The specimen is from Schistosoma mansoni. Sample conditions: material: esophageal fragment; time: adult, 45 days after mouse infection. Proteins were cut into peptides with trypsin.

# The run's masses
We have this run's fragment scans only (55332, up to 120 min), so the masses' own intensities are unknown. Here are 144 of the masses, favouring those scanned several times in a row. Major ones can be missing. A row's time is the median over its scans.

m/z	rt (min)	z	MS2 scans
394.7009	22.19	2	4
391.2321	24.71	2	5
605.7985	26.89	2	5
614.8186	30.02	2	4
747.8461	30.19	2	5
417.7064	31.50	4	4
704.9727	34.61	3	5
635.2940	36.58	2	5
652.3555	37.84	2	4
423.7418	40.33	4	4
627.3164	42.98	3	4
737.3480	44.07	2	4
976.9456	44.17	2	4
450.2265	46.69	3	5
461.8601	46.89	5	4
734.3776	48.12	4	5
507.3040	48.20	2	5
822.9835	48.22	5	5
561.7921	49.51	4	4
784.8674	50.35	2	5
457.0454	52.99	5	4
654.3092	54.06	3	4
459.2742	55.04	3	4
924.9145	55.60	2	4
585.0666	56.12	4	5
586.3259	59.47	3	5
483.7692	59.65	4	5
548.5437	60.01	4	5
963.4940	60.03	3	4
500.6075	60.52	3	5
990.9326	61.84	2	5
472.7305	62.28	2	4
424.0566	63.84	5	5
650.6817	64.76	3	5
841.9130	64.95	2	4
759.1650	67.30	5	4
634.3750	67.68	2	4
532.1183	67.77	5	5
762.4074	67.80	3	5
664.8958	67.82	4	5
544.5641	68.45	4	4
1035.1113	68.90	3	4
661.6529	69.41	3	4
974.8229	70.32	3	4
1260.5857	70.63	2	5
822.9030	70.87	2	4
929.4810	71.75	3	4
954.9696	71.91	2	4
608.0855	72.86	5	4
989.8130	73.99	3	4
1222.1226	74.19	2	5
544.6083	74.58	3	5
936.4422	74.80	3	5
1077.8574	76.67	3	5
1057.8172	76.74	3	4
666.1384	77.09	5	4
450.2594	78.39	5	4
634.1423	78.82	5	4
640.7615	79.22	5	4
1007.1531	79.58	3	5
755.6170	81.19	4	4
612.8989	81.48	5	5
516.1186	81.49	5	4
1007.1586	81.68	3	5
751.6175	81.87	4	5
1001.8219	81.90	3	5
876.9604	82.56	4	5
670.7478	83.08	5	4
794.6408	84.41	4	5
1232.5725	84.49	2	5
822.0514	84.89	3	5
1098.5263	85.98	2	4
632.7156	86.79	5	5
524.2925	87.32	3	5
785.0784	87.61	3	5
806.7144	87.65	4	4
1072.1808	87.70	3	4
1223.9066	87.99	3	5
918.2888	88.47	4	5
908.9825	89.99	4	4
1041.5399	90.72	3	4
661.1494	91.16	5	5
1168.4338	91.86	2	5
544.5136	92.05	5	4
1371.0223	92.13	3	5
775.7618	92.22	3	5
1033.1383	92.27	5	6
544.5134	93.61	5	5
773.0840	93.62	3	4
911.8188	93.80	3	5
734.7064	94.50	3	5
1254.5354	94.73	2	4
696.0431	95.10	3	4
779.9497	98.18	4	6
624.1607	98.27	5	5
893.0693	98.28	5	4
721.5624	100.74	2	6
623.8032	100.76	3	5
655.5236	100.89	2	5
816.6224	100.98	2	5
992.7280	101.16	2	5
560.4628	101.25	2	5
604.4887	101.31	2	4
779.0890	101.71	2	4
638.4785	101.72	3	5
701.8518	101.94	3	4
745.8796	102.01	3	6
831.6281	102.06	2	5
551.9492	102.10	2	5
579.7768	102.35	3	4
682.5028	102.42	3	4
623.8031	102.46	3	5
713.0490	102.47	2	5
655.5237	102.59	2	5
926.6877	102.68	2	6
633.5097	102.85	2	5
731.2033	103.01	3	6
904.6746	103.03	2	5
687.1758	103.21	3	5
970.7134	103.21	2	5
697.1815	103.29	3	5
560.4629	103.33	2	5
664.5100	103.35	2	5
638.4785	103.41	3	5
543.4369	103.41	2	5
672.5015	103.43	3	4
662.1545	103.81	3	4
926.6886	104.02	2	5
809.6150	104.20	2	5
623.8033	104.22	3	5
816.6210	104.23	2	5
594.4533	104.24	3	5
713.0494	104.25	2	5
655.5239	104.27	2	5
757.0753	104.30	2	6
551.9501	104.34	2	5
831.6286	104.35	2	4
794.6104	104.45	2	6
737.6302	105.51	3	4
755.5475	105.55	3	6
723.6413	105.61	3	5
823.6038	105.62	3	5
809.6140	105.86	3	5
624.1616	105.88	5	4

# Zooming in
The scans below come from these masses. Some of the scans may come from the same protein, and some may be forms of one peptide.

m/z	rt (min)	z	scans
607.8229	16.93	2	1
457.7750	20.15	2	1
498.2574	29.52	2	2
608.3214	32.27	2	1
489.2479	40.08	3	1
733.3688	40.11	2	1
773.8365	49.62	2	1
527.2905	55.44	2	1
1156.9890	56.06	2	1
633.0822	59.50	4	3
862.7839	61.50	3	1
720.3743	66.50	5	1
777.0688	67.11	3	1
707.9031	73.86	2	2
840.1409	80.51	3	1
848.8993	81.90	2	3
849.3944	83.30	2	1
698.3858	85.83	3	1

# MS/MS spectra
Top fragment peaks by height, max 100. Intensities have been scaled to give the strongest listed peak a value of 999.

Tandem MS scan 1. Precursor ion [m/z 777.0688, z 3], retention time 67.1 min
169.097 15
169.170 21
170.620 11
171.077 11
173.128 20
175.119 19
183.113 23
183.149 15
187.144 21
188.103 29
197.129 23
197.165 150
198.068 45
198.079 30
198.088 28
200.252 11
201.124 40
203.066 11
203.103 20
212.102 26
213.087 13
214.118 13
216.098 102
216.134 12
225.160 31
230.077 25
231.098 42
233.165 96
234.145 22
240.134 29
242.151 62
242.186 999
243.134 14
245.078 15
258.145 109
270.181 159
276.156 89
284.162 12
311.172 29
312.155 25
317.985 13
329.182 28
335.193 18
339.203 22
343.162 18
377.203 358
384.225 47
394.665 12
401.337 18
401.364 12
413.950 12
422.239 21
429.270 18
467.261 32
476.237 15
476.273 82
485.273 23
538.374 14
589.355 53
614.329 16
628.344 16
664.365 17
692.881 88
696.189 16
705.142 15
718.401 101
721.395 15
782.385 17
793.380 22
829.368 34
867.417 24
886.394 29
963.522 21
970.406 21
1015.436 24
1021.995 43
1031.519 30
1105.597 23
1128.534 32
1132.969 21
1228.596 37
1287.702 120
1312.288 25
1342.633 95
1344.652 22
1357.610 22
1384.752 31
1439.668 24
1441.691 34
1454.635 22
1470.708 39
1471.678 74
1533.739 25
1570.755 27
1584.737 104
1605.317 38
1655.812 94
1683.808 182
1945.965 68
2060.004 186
Peptide call: (+57.02)-LVNTLQADADRLEDELVTEK
Conf.: about even
Alternatives: -
Protein: Tropomyosin-2 (P42638), if the peptide is right
Explained peaks:
internal-VT-CO 173.128
internal-VT-H2O 183.113
internal-NT-CO 188.103
internal-NT-H2O 198.088
internal-VT 201.124
internal-TE-CO 203.103
internal-TE-H2O 213.087
internal-VN 214.118
internal-NT 216.098
internal-TE 231.098
internal-LQ 242.151
a2 242.186
internal-LE 243.134
internal-ED 245.078
y2-H2O 258.145
b2 270.181
y2 276.156
internal-NTL-H2O 311.172
internal-NTL 329.182
y3 377.203
b3 384.225
b4-H2O 467.261
y4 476.273
b4 485.273
y5 589.355
y6 718.401
y14-H2O²⁺ 793.380
y18-NH3²⁺ 1021.995
y17 1945.965
y18 2060.004

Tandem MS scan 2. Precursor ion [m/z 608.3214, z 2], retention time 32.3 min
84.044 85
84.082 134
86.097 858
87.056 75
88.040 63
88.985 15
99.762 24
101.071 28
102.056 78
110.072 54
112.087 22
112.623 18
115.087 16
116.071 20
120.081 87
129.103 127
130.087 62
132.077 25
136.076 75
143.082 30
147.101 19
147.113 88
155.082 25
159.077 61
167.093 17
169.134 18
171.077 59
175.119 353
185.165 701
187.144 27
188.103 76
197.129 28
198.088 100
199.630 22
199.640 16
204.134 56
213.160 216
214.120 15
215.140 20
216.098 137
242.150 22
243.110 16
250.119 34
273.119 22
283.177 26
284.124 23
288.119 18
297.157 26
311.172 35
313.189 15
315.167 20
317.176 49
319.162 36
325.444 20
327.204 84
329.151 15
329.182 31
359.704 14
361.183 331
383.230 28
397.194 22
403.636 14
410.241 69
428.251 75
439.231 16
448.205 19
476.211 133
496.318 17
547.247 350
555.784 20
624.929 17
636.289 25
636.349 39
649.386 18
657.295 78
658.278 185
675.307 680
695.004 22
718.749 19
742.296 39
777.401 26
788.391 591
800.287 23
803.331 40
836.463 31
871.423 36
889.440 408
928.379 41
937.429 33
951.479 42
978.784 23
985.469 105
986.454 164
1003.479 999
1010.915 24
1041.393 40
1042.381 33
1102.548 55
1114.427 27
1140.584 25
Peptide call: LVNTLQADADR
Conf.: almost certain
Alternatives: -
Protein: Tropomyosin-2 (P42638)
Explained peaks:
Imm-Q-NH3 84.044
Imm-L/I 86.097
Imm-N 87.056
Imm-D 88.040
Imm-Q 101.071
Imm-R-NH3 112.087
y1 175.119
a2 185.165
internal-TL-CO 187.144
internal-NT-CO 188.103
internal-TL-H2O 197.129
internal-NT-H2O 198.088
b2 213.160
internal-VN 214.120
internal-TL 215.140
internal-NT 216.098
internal-LQ 242.150
y2-NH3 273.119
internal-VNT-H2O 297.157
internal-NTL-H2O 311.172
internal-LQA 313.189
internal-VNT 315.167
b3 327.204
y6-H2O²⁺ 329.151
internal-NTL 329.182
y3 361.183
b4-H2O 410.241
b4 428.251
y4 476.211
y5 547.247
y6-H2O 657.295
y6-NH3 658.278
y6 675.307
y7 788.391
y8-H2O 871.423
y8 889.440
y9-H2O 985.469
y9-NH3 986.454
y9 1003.479
y10 1102.548

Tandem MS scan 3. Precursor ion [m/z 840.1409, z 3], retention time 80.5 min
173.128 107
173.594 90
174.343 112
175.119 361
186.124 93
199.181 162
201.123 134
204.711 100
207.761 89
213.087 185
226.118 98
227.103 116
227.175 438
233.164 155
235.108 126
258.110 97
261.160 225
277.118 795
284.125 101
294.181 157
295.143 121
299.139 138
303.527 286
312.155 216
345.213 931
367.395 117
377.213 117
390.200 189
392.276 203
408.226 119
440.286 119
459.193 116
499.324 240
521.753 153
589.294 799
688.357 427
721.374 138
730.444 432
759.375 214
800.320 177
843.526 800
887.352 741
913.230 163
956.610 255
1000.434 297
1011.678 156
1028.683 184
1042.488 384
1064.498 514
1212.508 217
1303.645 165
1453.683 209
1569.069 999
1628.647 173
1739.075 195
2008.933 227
Peptide call: APGGHEPLPEGIFFLLLTGKVPTK
Conf.: highly likely
Alternatives: -
Protein: Citrate synthase (A0A3Q0KVH9)
Explained peaks:
b3 226.118
internal-PEG 284.125
y3 345.213
internal-IFF 408.226
b11²⁺ 521.753
y7 730.444
b8 759.375
y8 843.526
y9 956.610
b11 1042.488

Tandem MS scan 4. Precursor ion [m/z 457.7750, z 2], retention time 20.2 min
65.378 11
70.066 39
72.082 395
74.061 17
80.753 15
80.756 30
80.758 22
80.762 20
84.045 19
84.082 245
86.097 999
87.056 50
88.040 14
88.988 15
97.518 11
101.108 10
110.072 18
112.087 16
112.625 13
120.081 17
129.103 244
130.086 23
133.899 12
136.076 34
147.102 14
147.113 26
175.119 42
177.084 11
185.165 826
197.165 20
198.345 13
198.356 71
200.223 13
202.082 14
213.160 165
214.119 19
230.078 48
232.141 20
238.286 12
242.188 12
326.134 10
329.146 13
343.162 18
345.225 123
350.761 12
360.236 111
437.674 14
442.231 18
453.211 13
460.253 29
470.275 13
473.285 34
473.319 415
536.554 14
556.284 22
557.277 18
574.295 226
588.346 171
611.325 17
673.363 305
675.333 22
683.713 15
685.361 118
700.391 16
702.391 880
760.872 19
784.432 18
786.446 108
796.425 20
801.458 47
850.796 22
Peptide call: LVNDIGRK
Conf.: almost certain
Alternatives: -
Protein: Citrate synthase (A0A3Q0KVH9)
Explained peaks:
Imm-V 72.082
Imm-K-NH3 84.082
Imm-L/I 86.097
Imm-N 87.056
Imm-D 88.040
Imm-K 101.108
Imm-R-NH3 112.087
y1-H2O 129.103
y1-NH3 130.086
y1 147.113
a2 185.165
internal-ND-CO 202.082
b2 213.160
internal-VN 214.119
internal-ND 230.078
internal-VND 329.146
internal-NDI 343.162
y3 360.236
b4 442.231
y4 473.319
y5 588.346
y6-NH3 685.361
y6 702.391
y7-NH3 784.432
y7 801.458

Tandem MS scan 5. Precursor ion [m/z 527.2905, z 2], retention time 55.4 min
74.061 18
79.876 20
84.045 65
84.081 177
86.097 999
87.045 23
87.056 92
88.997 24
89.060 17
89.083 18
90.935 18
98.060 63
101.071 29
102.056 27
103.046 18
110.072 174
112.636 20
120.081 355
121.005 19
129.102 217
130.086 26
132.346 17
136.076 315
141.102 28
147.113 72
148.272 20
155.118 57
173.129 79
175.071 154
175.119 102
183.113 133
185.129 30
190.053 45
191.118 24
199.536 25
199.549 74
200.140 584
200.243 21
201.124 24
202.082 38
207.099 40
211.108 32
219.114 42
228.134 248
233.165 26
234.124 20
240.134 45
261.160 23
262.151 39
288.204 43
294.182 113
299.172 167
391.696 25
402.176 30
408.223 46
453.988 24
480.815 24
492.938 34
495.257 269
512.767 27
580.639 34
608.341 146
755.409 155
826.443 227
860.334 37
Peptide call: NLAFISNFK
Conf.: almost certain
Alternatives: -
Protein: Putative pre-mRNA-splicing factor cwc-21 (G4VJP4)
Explained peaks:
Imm-K-NH3 84.081
Imm-L/I 86.097
a1 87.056
Imm-F 120.081
y1-H2O 129.102
y1-NH3 130.086
y1 147.113
internal-IS-CO 173.129
internal-IS-H2O 183.113
internal-LA 185.129
internal-AF-CO 191.118
a2 200.140
internal-IS 201.124
internal-SN 202.082
b2-NH3 211.108
internal-AF 219.114
b2 228.134
internal-FI-CO 233.165
internal-FI 261.160
y2 294.182
b3 299.172
y3 408.223
y4 495.257
y5 608.341
y6 755.409
y7 826.443

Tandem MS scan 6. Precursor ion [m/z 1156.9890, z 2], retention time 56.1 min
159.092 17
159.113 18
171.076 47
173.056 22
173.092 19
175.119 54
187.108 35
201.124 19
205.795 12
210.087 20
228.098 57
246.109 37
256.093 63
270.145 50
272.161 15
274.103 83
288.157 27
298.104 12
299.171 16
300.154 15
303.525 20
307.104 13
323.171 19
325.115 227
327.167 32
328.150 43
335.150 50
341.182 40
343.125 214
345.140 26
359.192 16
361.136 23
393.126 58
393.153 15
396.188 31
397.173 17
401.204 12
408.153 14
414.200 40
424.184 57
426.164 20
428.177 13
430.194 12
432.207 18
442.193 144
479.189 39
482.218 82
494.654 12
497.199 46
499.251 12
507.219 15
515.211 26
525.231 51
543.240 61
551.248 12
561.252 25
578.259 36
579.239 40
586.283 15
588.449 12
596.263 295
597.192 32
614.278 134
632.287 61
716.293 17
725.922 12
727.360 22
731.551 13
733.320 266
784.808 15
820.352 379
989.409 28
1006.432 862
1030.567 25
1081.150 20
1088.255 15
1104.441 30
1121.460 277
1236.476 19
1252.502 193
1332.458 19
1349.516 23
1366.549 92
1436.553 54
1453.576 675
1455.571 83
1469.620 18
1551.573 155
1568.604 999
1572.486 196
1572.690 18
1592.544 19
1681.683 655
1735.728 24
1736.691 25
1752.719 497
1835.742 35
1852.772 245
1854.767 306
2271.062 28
Peptide call: DGTSVTAIDSNMDWSHNFC(+57.02)R
Conf.: almost certain
Alternatives: -
Protein: Citrate synthase (A0A3Q0KVH9)
Explained peaks:
Imm-W 159.092
internal-SV-CO 159.113
b2 173.056
internal-TA 173.092
y1 175.119
internal-SV 187.108
internal-VT 201.124
a3 246.109
b3-H2O 256.093
internal-TSV-H2O 270.145
internal-VTA 272.161
b3 274.103
internal-TSV 288.157
internal-AID 300.154
y2 335.150
b4-H2O 343.125
internal-SVTA 359.192
b4 361.136
internal-TAID 401.204
internal-IDSN 430.194
b5-H2O 442.193
y3 482.218
b6-H2O 543.240
b6 561.252
y4-NH3 579.239
y4 596.263
b7-H2O 614.278
b7 632.287
y5-NH3 716.293
b8-H2O 727.360
y5 733.320
y12²⁺ 784.808
y6 820.352
y7-NH3 989.409
y7 1006.432
y8-NH3 1104.441
y8 1121.460
y9 1252.502
y10-NH3 1349.516
y10 1366.549
y11-NH3 1436.553
y11 1453.576
y12-NH3 1551.573
y12 1568.604
y13 1681.683
y14 1752.719

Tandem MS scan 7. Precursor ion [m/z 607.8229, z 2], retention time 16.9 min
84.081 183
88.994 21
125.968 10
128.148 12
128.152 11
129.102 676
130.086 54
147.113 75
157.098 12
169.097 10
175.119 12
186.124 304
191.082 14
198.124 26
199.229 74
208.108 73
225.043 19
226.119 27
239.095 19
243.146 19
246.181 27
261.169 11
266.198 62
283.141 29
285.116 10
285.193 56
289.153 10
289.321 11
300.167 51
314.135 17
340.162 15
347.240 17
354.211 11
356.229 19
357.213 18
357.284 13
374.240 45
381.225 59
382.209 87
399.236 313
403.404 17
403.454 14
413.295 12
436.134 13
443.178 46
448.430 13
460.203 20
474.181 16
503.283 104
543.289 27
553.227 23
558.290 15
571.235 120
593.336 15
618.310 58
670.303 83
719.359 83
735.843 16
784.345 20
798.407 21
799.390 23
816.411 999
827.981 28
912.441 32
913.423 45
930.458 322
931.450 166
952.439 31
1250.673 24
Peptide call: VGKNPTDEQVK
Conf.: almost certain
Alternatives: -
Protein: Citrate synthase (A0A3Q0KVH9)
Explained peaks:
Imm-K-NH3 84.081
a2 129.102
y1-NH3 130.086
y1 147.113
b2 157.098
internal-GK 186.124
internal-KN 243.146
y2 246.181
b3 285.193
internal-GKN 300.167
internal-PTD 314.135
y3-H2O 356.229
y3-NH3 357.213
y3 374.240
b4-H2O 381.225
b4-NH3 382.209
b4 399.236
internal-PTDE 443.178
internal-TDEQ 474.181
y4 503.283
y10²⁺ 558.290
internal-PTDEQ 571.235
y5 618.310
internal-PTDEQV 670.303
y6 719.359
y7-H2O 798.407
y7-NH3 799.390
y7 816.411
y8-H2O 912.441
y8-NH3 913.423
y8 930.458
b9-NH3 952.439

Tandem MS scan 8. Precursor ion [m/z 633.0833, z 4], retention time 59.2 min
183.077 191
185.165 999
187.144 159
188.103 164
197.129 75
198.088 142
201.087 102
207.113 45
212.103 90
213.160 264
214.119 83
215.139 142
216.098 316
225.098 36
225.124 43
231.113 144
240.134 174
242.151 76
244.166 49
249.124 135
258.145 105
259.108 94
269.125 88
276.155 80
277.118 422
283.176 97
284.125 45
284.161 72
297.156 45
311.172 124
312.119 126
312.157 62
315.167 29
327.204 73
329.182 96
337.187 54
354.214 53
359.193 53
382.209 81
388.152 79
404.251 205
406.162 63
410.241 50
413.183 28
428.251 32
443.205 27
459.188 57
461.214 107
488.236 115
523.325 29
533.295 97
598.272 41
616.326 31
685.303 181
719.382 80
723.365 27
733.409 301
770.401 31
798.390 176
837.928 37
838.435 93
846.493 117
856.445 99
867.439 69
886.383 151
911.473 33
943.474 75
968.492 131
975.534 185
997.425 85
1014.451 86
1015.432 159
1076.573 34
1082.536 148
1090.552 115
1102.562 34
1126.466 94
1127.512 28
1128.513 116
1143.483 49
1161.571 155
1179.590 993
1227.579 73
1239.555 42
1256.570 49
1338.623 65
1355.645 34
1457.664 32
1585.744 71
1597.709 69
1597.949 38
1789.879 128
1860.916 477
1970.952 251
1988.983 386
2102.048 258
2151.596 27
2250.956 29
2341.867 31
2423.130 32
Compared with scan 2, this peptide measures about 1313.68 Da heavier. Recurring here: that scan's b2, b3 and b4. Moved by the same mass: scan 2's y4 to 1789.879 (y15 here), y5 to 1860.916 (y16 here), y6 to 1988.983 (y17 here), y7 to 2102.048 (y18 here).
Peptide call: LVNTLQADADRLEDELVTEKEK
Conf.: almost certain
Alternatives: -
Protein: Tropomyosin-2 (P42638)
Explained peaks:
a2 185.165
internal-TL-CO 187.144
internal-NT-CO 188.103
internal-TL-H2O 197.129
internal-NT-H2O 198.088
b2 213.160
internal-VN 214.119
internal-TL 215.139
internal-NT 216.098
internal-LQ 242.151
y2-H2O 258.145
y2 276.155
internal-VNT-H2O 297.156
internal-NTL-H2O 311.172
internal-VNT 315.167
b3 327.204
internal-NTL 329.182
internal-TEK 359.193
y3 404.251
b4-H2O 410.241
b4 428.251
internal-TEKE 488.236
b5-H2O 523.325
y4 533.295
y5-H2O 616.326
y6 733.409
y14²⁺ 837.928
b8-NH3 838.435
y7 846.493
y8 975.534
y9 1090.552
y15 1789.879
y16 1860.916
y17-H2O 1970.952
y17 1988.983
y18 2102.048

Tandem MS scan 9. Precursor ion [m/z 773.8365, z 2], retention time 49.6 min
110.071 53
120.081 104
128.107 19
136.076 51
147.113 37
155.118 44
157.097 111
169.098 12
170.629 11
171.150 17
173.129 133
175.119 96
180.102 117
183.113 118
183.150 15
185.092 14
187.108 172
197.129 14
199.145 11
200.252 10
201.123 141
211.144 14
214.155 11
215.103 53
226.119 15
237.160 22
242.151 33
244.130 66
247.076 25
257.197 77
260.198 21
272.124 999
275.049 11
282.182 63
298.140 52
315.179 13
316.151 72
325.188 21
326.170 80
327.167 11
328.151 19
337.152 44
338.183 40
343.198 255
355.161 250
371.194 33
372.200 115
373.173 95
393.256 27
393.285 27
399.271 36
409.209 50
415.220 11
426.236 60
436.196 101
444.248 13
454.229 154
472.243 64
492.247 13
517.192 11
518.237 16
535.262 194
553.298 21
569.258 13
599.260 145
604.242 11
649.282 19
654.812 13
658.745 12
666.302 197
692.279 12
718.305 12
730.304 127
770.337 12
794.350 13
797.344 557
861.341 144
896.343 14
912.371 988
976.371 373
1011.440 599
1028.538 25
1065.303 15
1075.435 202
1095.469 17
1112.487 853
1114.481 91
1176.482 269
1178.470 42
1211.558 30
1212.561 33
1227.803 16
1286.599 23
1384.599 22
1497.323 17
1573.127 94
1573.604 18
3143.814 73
Peptide call: VGDVTVDMMYGGM(+15.99)R
Conf.: almost certain
Alternatives: -
Protein: Citrate synthase (A0A3Q0KVH9)
Explained peaks:
Imm-Y 136.076
b2 157.097
y1 175.119
a3 244.130
b3 272.124
internal-DVT-H2O 298.140
y3-CH4SO 315.179
internal-DVT 316.151
a4 343.198
b4 371.194
y4-CH4SO 372.200
internal-GDVT 373.173
internal-DVTV 415.220
y4 436.196
a5 444.248
b5-H2O 454.229
b5 472.243
y5-CH4SO 535.262
b6-H2O 553.298
y5 599.260
y6-CH4SO 666.302
y6 730.304
y7-CH4SO 797.344
y7 861.341
y8-CH4SO 912.371
y8 976.371
y9-CH4SO 1011.440
y9 1075.435
y10-CH4SO 1112.487
y10 1176.482
y11-CH4SO 1211.558
y11-CH4SO iso1 1212.561

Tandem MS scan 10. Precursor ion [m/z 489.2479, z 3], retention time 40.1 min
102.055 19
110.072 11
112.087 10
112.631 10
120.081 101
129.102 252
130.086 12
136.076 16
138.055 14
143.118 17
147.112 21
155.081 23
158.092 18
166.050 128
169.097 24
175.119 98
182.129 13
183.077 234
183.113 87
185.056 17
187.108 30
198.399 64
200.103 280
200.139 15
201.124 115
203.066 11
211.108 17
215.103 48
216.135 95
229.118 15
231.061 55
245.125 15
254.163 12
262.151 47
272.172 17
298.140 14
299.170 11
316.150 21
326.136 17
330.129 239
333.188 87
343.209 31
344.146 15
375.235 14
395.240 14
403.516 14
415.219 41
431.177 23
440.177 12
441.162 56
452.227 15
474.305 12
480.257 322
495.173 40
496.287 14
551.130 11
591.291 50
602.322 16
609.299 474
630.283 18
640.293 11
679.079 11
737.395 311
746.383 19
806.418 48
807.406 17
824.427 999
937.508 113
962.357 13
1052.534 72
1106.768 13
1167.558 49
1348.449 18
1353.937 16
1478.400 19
Peptide call: AQVDDISKEFASR
Conf.: almost certain
Alternatives: -
Protein: Citrate synthase (A0A3Q0KVH9)
Explained peaks:
Imm-E 102.055
Imm-R-NH3 112.087
Imm-F 120.081
y1-NH3 158.092
y1 175.119
b2-NH3 183.077
internal-IS-H2O 183.113
internal-VD-CO 187.108
b2 200.103
internal-IS 201.124
internal-DD-CO 203.066
internal-VD 215.103
internal-SK 216.135
internal-DI 229.118
internal-DD 231.061
y2-NH3 245.125
y2 262.151
internal-DIS-H2O 298.140
b3 299.170
internal-DIS 316.150
internal-VDD 330.129
y3 333.188
internal-DDI 344.146
internal-DDIS 431.177
y4 480.257
y5-H2O 591.291
y5 609.299
y6 737.395
y7-H2O 806.418
y7-NH3 807.406
y7 824.427
y8 937.508
y9 1052.534
y10 1167.558

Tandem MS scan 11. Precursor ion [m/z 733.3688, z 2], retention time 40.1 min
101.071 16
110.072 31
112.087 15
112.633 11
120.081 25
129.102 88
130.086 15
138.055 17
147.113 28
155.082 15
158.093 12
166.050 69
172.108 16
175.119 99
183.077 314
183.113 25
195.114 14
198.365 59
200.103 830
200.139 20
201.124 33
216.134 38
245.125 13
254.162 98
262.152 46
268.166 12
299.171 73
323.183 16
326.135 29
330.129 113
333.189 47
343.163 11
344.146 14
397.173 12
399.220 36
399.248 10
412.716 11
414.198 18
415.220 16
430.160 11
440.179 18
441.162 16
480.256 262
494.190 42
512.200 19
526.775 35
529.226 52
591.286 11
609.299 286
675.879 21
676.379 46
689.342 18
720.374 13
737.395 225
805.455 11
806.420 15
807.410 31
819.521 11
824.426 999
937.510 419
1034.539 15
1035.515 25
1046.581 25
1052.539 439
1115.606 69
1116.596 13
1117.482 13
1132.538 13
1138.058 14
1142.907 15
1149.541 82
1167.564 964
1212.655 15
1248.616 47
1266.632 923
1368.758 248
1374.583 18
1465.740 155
Same neutral mass as scan 10, at another charge and at about the same time. Shared peaks include scan 10's y3, y4, y5, y6, y7, y8, y9 and y10.
Peptide call: AQVDDISKEFASR
Conf.: almost certain
Alternatives: -
Protein: Citrate synthase (A0A3Q0KVH9)
Explained peaks:
Imm-Q 101.071
Imm-R-NH3 112.087
Imm-F 120.081
y1-NH3 158.093
a2 172.108
y1 175.119
b2-NH3 183.077
internal-IS-H2O 183.113
b2 200.103
internal-IS 201.124
internal-SK 216.134
y2-NH3 245.125
y2 262.152
b3 299.171
internal-VDD 330.129
y3 333.189
internal-QVD 343.163
internal-DDI 344.146
b4-NH3 397.173
y7²⁺ 412.716
b4 414.198
y4 480.256
b5-NH3 512.200
y9²⁺ 526.775
b5 529.226
y5-H2O 591.286
y5 609.299
y12-NH3²⁺ 689.342
y6-NH3 720.374
y6 737.395
y7-H2O 806.420
y7 824.426
y8 937.510
y9-NH3 1035.515
y9 1052.539
y10 1167.564
y11-H2O 1248.616
y11 1266.632

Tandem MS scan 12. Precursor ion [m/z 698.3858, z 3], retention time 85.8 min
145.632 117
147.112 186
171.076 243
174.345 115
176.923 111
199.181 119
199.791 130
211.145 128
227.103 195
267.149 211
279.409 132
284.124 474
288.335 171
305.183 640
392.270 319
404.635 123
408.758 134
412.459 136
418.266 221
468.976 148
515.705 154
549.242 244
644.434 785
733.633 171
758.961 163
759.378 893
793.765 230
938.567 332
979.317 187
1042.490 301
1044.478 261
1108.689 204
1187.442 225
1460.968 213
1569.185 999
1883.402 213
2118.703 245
Against scan 3, this peptide measures about 425.27 Da lighter. Shared peaks include scan 3's b8 and b11. Moved by the same mass: scan 3's y7 to 305.183 (y3 here), y8 to 418.266 (y4 here).
Peptide call: APGGHEPLPEGIFFLLLTGK
Conf.: highly likely
Alternatives: -
Protein: Citrate synthase (A0A3Q0KVH9)
Explained peaks:
y1 147.112
internal-PEG 284.124
y3 305.183
y4 418.266
b6 549.242
y6 644.434
b8 759.378
y8 938.567
b11 1042.490
y10 1108.689

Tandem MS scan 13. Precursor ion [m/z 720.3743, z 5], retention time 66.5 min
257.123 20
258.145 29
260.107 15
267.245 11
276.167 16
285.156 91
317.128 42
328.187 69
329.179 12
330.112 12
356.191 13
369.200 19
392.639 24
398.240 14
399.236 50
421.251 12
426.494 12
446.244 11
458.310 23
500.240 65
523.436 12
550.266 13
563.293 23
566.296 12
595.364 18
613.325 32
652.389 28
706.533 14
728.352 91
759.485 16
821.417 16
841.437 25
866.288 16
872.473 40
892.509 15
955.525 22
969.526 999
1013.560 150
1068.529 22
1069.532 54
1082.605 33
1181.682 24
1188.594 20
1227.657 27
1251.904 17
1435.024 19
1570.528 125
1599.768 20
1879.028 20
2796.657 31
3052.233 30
Peptide call: VGKNPTDEQVKQYVMDTLNAGQVIPGYGHAVLR
Conf.: highly likely
Alternatives: -
Protein: Citrate synthase (A0A3Q0KVH9)
Explained peaks:
internal-AGQ 257.123
internal-GQV 285.156
internal-TLN 329.179
internal-LNAG 356.191
internal-GQVI 398.240
b4 399.236
y4 458.310
y5 595.364
y6 652.389
y8 872.473
y9 969.526
b10 1068.529
y10 1082.605
y11 1181.682

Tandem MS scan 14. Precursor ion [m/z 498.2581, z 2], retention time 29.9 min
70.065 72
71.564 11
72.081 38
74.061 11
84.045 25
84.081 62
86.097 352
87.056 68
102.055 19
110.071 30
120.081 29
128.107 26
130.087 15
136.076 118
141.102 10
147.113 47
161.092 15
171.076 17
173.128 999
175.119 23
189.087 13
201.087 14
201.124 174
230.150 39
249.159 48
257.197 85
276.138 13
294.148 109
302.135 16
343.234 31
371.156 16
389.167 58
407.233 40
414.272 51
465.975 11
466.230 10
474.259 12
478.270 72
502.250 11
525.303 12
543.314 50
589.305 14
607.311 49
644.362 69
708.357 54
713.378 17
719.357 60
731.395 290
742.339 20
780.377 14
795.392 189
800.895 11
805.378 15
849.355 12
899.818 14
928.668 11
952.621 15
Peptide call: SLSTEALM(+15.99)K
Conf.: almost certain
Alternatives: -
Protein: Citrate synthase (A0A3Q0KVH9)
Explained peaks:
Imm-T 74.061
Imm-E-H2O 84.045
Imm-K-NH3 84.081
Imm-L/I 86.097
Imm-E 102.055
y1-NH3 130.087
y1 147.113
internal-ST-CO 161.092
internal-ST-H2O 171.076
a2 173.128
internal-ST 189.087
internal-EA 201.087
b2 201.124
y2-CH4SO 230.150
y2-H2O 276.138
y2 294.148
internal-TEA 302.135
y3-CH4SO 343.234
internal-STEA 389.167
y3 407.233
y4-CH4SO 414.272
y4 478.270
y5-CH4SO 543.314
y5-H2O 589.305
y5 607.311
y6-CH4SO 644.362
y6 708.357
y7-CH4SO 731.395
y7 795.392

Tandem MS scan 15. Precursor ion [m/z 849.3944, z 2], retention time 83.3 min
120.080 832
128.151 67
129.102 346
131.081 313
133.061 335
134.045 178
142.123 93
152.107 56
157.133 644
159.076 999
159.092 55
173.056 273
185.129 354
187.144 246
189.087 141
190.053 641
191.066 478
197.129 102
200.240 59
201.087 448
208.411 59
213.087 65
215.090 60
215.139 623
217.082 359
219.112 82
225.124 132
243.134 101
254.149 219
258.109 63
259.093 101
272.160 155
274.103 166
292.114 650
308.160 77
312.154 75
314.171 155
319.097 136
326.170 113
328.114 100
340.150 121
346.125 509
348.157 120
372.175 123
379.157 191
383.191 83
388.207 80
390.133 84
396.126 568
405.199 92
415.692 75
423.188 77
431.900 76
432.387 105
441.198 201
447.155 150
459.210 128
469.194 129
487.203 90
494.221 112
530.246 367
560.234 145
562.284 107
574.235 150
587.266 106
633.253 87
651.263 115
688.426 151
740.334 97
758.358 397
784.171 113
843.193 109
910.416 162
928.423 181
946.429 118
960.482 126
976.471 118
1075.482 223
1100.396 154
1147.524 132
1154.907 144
Peptide call: ALSEELDSTFAELTGN(+0.98)
Conf.: highly likely
Alternatives: -
Protein: Tropomyosin-2 (P42638)
Explained peaks:
Imm-F 120.080
y1 134.045
a2 157.133
y2-H2O 173.056
b2 185.129
y2 191.066
b3-H2O 254.149
b3 272.160
y3-H2O 274.103
y3 292.114
internal-AEL 314.171
internal-SEE-H2O 328.114
internal-SEE 346.125
internal-FAE 348.157
internal-EEL 372.175
b4-H2O 383.191
y4 405.199
internal-LSEE 459.210
internal-EELD 487.203
b5 530.246
y6-H2O 587.266
b7 758.358
b9-H2O 928.423
b9 946.429
b10-H2O 1075.482

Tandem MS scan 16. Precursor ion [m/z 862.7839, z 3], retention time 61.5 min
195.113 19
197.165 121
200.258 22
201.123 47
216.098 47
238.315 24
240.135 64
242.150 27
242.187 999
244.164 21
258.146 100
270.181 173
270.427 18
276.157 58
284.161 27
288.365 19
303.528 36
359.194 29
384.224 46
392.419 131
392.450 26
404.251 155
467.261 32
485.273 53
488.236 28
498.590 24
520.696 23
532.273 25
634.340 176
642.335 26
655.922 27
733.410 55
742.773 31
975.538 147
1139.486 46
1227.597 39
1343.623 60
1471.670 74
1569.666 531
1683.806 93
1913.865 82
Peptide call: (+57.02)-LVNTLQADADRLEDELVTEKEK
Conf.: about even
Alternatives: -
Protein: Tropomyosin-2 (P42638), if the peptide is right
Explained peaks:
internal-VT 201.123
internal-NT 216.098
internal-LQ 242.150
a2 242.187
y2-H2O 258.146
b2 270.181
y2 276.157
internal-TEK 359.194
b3 384.224
y3 404.251
b4-H2O 467.261
b4 485.273
internal-TEKE 488.236
y5 634.340
y6 733.410
y8 975.538

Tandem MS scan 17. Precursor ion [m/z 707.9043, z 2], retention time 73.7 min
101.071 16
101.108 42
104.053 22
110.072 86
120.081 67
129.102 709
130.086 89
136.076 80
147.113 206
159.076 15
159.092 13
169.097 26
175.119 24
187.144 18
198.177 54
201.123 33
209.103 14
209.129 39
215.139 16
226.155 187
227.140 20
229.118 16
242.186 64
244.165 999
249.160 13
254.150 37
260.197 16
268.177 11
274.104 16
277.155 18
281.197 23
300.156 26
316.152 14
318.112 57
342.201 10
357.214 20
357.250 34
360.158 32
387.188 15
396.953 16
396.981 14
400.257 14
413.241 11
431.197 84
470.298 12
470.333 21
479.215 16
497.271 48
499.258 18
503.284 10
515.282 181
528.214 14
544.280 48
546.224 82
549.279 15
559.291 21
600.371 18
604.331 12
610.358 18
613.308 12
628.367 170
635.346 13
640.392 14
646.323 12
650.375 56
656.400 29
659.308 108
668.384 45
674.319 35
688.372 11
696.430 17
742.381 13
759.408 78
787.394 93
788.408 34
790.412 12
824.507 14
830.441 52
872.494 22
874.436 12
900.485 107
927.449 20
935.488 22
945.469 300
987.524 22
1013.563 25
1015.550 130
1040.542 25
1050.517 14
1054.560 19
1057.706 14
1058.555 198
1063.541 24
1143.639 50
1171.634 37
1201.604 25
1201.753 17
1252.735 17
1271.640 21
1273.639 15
Peptide call: ASLKDIMADLIPK
Conf.: almost certain
Alternatives: -
Protein: Citrate synthase (A0A3Q0KVH9)
Explained peaks:
Imm-K 101.108
Imm-M 104.053
y1-H2O 129.102
y1-NH3 130.086
y1 147.113
b2 159.076
internal-SL 201.123
y2-H2O 226.155
y2-NH3 227.140
internal-DI 229.118
internal-LK 242.186
y2 244.165
b3-H2O 254.150
internal-ADL 300.156
internal-MAD 318.112
internal-DLI 342.201
internal-LKD 357.214
y3 357.250
internal-DIM 360.158
b4 400.257
internal-ADLI 413.241
internal-DIMA 431.197
internal-LKDI 470.298
y4 470.333
b5-H2O 497.271
b5 515.282
a6 600.371
b6-H2O 610.358
b6 628.367
y6 656.400
b7-NH3 742.381
b7 759.408
b8 830.441
b9 945.469
y9 1015.550
b10-H2O 1040.542
b10 1058.555
y10 1143.639
b11 1171.634

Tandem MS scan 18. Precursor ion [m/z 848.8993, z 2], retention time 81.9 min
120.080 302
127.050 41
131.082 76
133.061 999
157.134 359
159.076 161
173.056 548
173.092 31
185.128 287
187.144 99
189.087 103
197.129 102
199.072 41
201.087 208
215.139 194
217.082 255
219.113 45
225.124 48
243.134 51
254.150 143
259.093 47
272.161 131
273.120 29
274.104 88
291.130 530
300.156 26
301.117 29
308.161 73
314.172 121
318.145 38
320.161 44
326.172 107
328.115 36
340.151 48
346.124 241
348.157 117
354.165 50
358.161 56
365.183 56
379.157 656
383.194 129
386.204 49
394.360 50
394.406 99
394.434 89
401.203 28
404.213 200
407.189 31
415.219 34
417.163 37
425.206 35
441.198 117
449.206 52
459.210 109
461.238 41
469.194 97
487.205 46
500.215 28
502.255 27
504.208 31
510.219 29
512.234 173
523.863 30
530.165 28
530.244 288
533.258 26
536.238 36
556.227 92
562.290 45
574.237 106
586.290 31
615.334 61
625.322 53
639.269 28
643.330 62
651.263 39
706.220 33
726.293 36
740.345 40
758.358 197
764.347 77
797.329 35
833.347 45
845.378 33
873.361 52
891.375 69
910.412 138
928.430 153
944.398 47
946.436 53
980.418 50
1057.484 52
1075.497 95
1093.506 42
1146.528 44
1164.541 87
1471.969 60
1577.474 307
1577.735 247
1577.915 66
Against scan 15, this peptide measures about 0.99 Da lighter. Shared peaks include scan 15's b2, b3, b5, b7 and b9. Shifted by that mass: that scan's y3 to 291.130, y4 to 404.213.
Peptide call: ALSEELDSTFAELTGN
Conf.: almost certain
Alternatives: -
Protein: Tropomyosin-2 (P42638)
Explained peaks:
Imm-F 120.080
internal-TG-CO 131.082
y1 133.061
a2 157.134
internal-TG 159.076
y2-NH3 173.056
internal-AE-CO 173.092
b2 185.128
internal-LT-CO 187.144
internal-ST 189.087
internal-LT-H2O 197.129
internal-SE-H2O 199.072
internal-AE 201.087
internal-LT 215.139
internal-SE 217.082
internal-FA 219.113
internal-EL-H2O 225.124
internal-EL 243.134
b3-H2O 254.150
internal-EE 259.093
b3 272.161
y3-H2O 273.120
y3-NH3 274.104
y3 291.130
internal-AEL 314.172
internal-TFA 320.161
internal-SEE-H2O 328.115
internal-ELD-H2O 340.151
internal-SEE 346.124
internal-FAE 348.157
internal-ELD 358.161
b4-H2O 383.194
y4-H2O 386.204
b4 401.203
y4 404.213
internal-AELT 415.219
internal-TFAE 449.206
internal-LSEE 459.210
internal-FAEL 461.238
internal-EELD 487.205
a5 502.255
b5-H2O 512.234
b5 530.244
y5 533.258
a6 615.334
b6-H2O 625.322
b6 643.330
b7-H2O 740.345
b7 758.358
b9-H2O 928.430
b9 946.436
b10-H2O 1075.497
b10 1093.506
b11-H2O 1146.528
b11 1164.541

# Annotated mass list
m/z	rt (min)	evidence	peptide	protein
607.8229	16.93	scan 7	VGKNPTDEQVK	Citrate synthase (A0A3Q0KVH9)
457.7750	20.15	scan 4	LVNDIGRK	Citrate synthase (A0A3Q0KVH9)
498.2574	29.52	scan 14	SLSTEALM(+15.99)K	Citrate synthase (A0A3Q0KVH9)
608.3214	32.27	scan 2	LVNTLQADADR	Tropomyosin-2 (P42638)
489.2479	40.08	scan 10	AQVDDISKEFASR	Citrate synthase (A0A3Q0KVH9)
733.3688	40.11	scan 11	AQVDDISKEFASR	Citrate synthase (A0A3Q0KVH9)
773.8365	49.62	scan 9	VGDVTVDMMYGGM(+15.99)R	Citrate synthase (A0A3Q0KVH9)
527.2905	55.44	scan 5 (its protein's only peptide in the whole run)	NLAFISNFK	Putative pre-mRNA-splicing factor cwc-21 (G4VJP4) (rests on one peptide)
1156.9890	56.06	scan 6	DGTSVTAIDSNMDWSHNFC(+57.02)R	Citrate synthase (A0A3Q0KVH9)
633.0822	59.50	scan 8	LVNTLQADADRLEDELVTEKEK	Tropomyosin-2 (P42638)
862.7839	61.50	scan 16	(+57.02)-LVNTLQADADRLEDELVTEKEK (only a guess)	Tropomyosin-2 (P42638), if the peptide is right
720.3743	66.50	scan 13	VGKNPTDEQVKQYVMDTLNAGQVIPGYGHAVLR	Citrate synthase (A0A3Q0KVH9)
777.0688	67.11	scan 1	(+57.02)-LVNTLQADADRLEDELVTEK (only a guess)	Tropomyosin-2 (P42638), if the peptide is right
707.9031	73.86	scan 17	ASLKDIMADLIPK	Citrate synthase (A0A3Q0KVH9)
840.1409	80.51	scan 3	APGGHEPLPEGIFFLLLTGKVPTK	Citrate synthase (A0A3Q0KVH9)
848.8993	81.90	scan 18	ALSEELDSTFAELTGN	Tropomyosin-2 (P42638)
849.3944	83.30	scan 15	ALSEELDSTFAELTGN(+0.98)	Tropomyosin-2 (P42638)
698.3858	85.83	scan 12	APGGHEPLPEGIFFLLLTGK	Citrate synthase (A0A3Q0KVH9)

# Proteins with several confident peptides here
- Scans 2, 8, 15 and 18: 3 peptides of Tropomyosin-2 (P42638). These scans cover residues 245-266 and 269-284 of its 284 residues. Scans 1 and 16 may belong here too.
- Scans 3, 4, 6, 7, 9, 10, 11, 12, 13, 14 and 17: 10 peptides of Citrate synthase (A0A3Q0KVH9). These scans cover residues 32-44, 61-74, 109-145, 224-243, 320-352 and 452-468 of its 470 residues.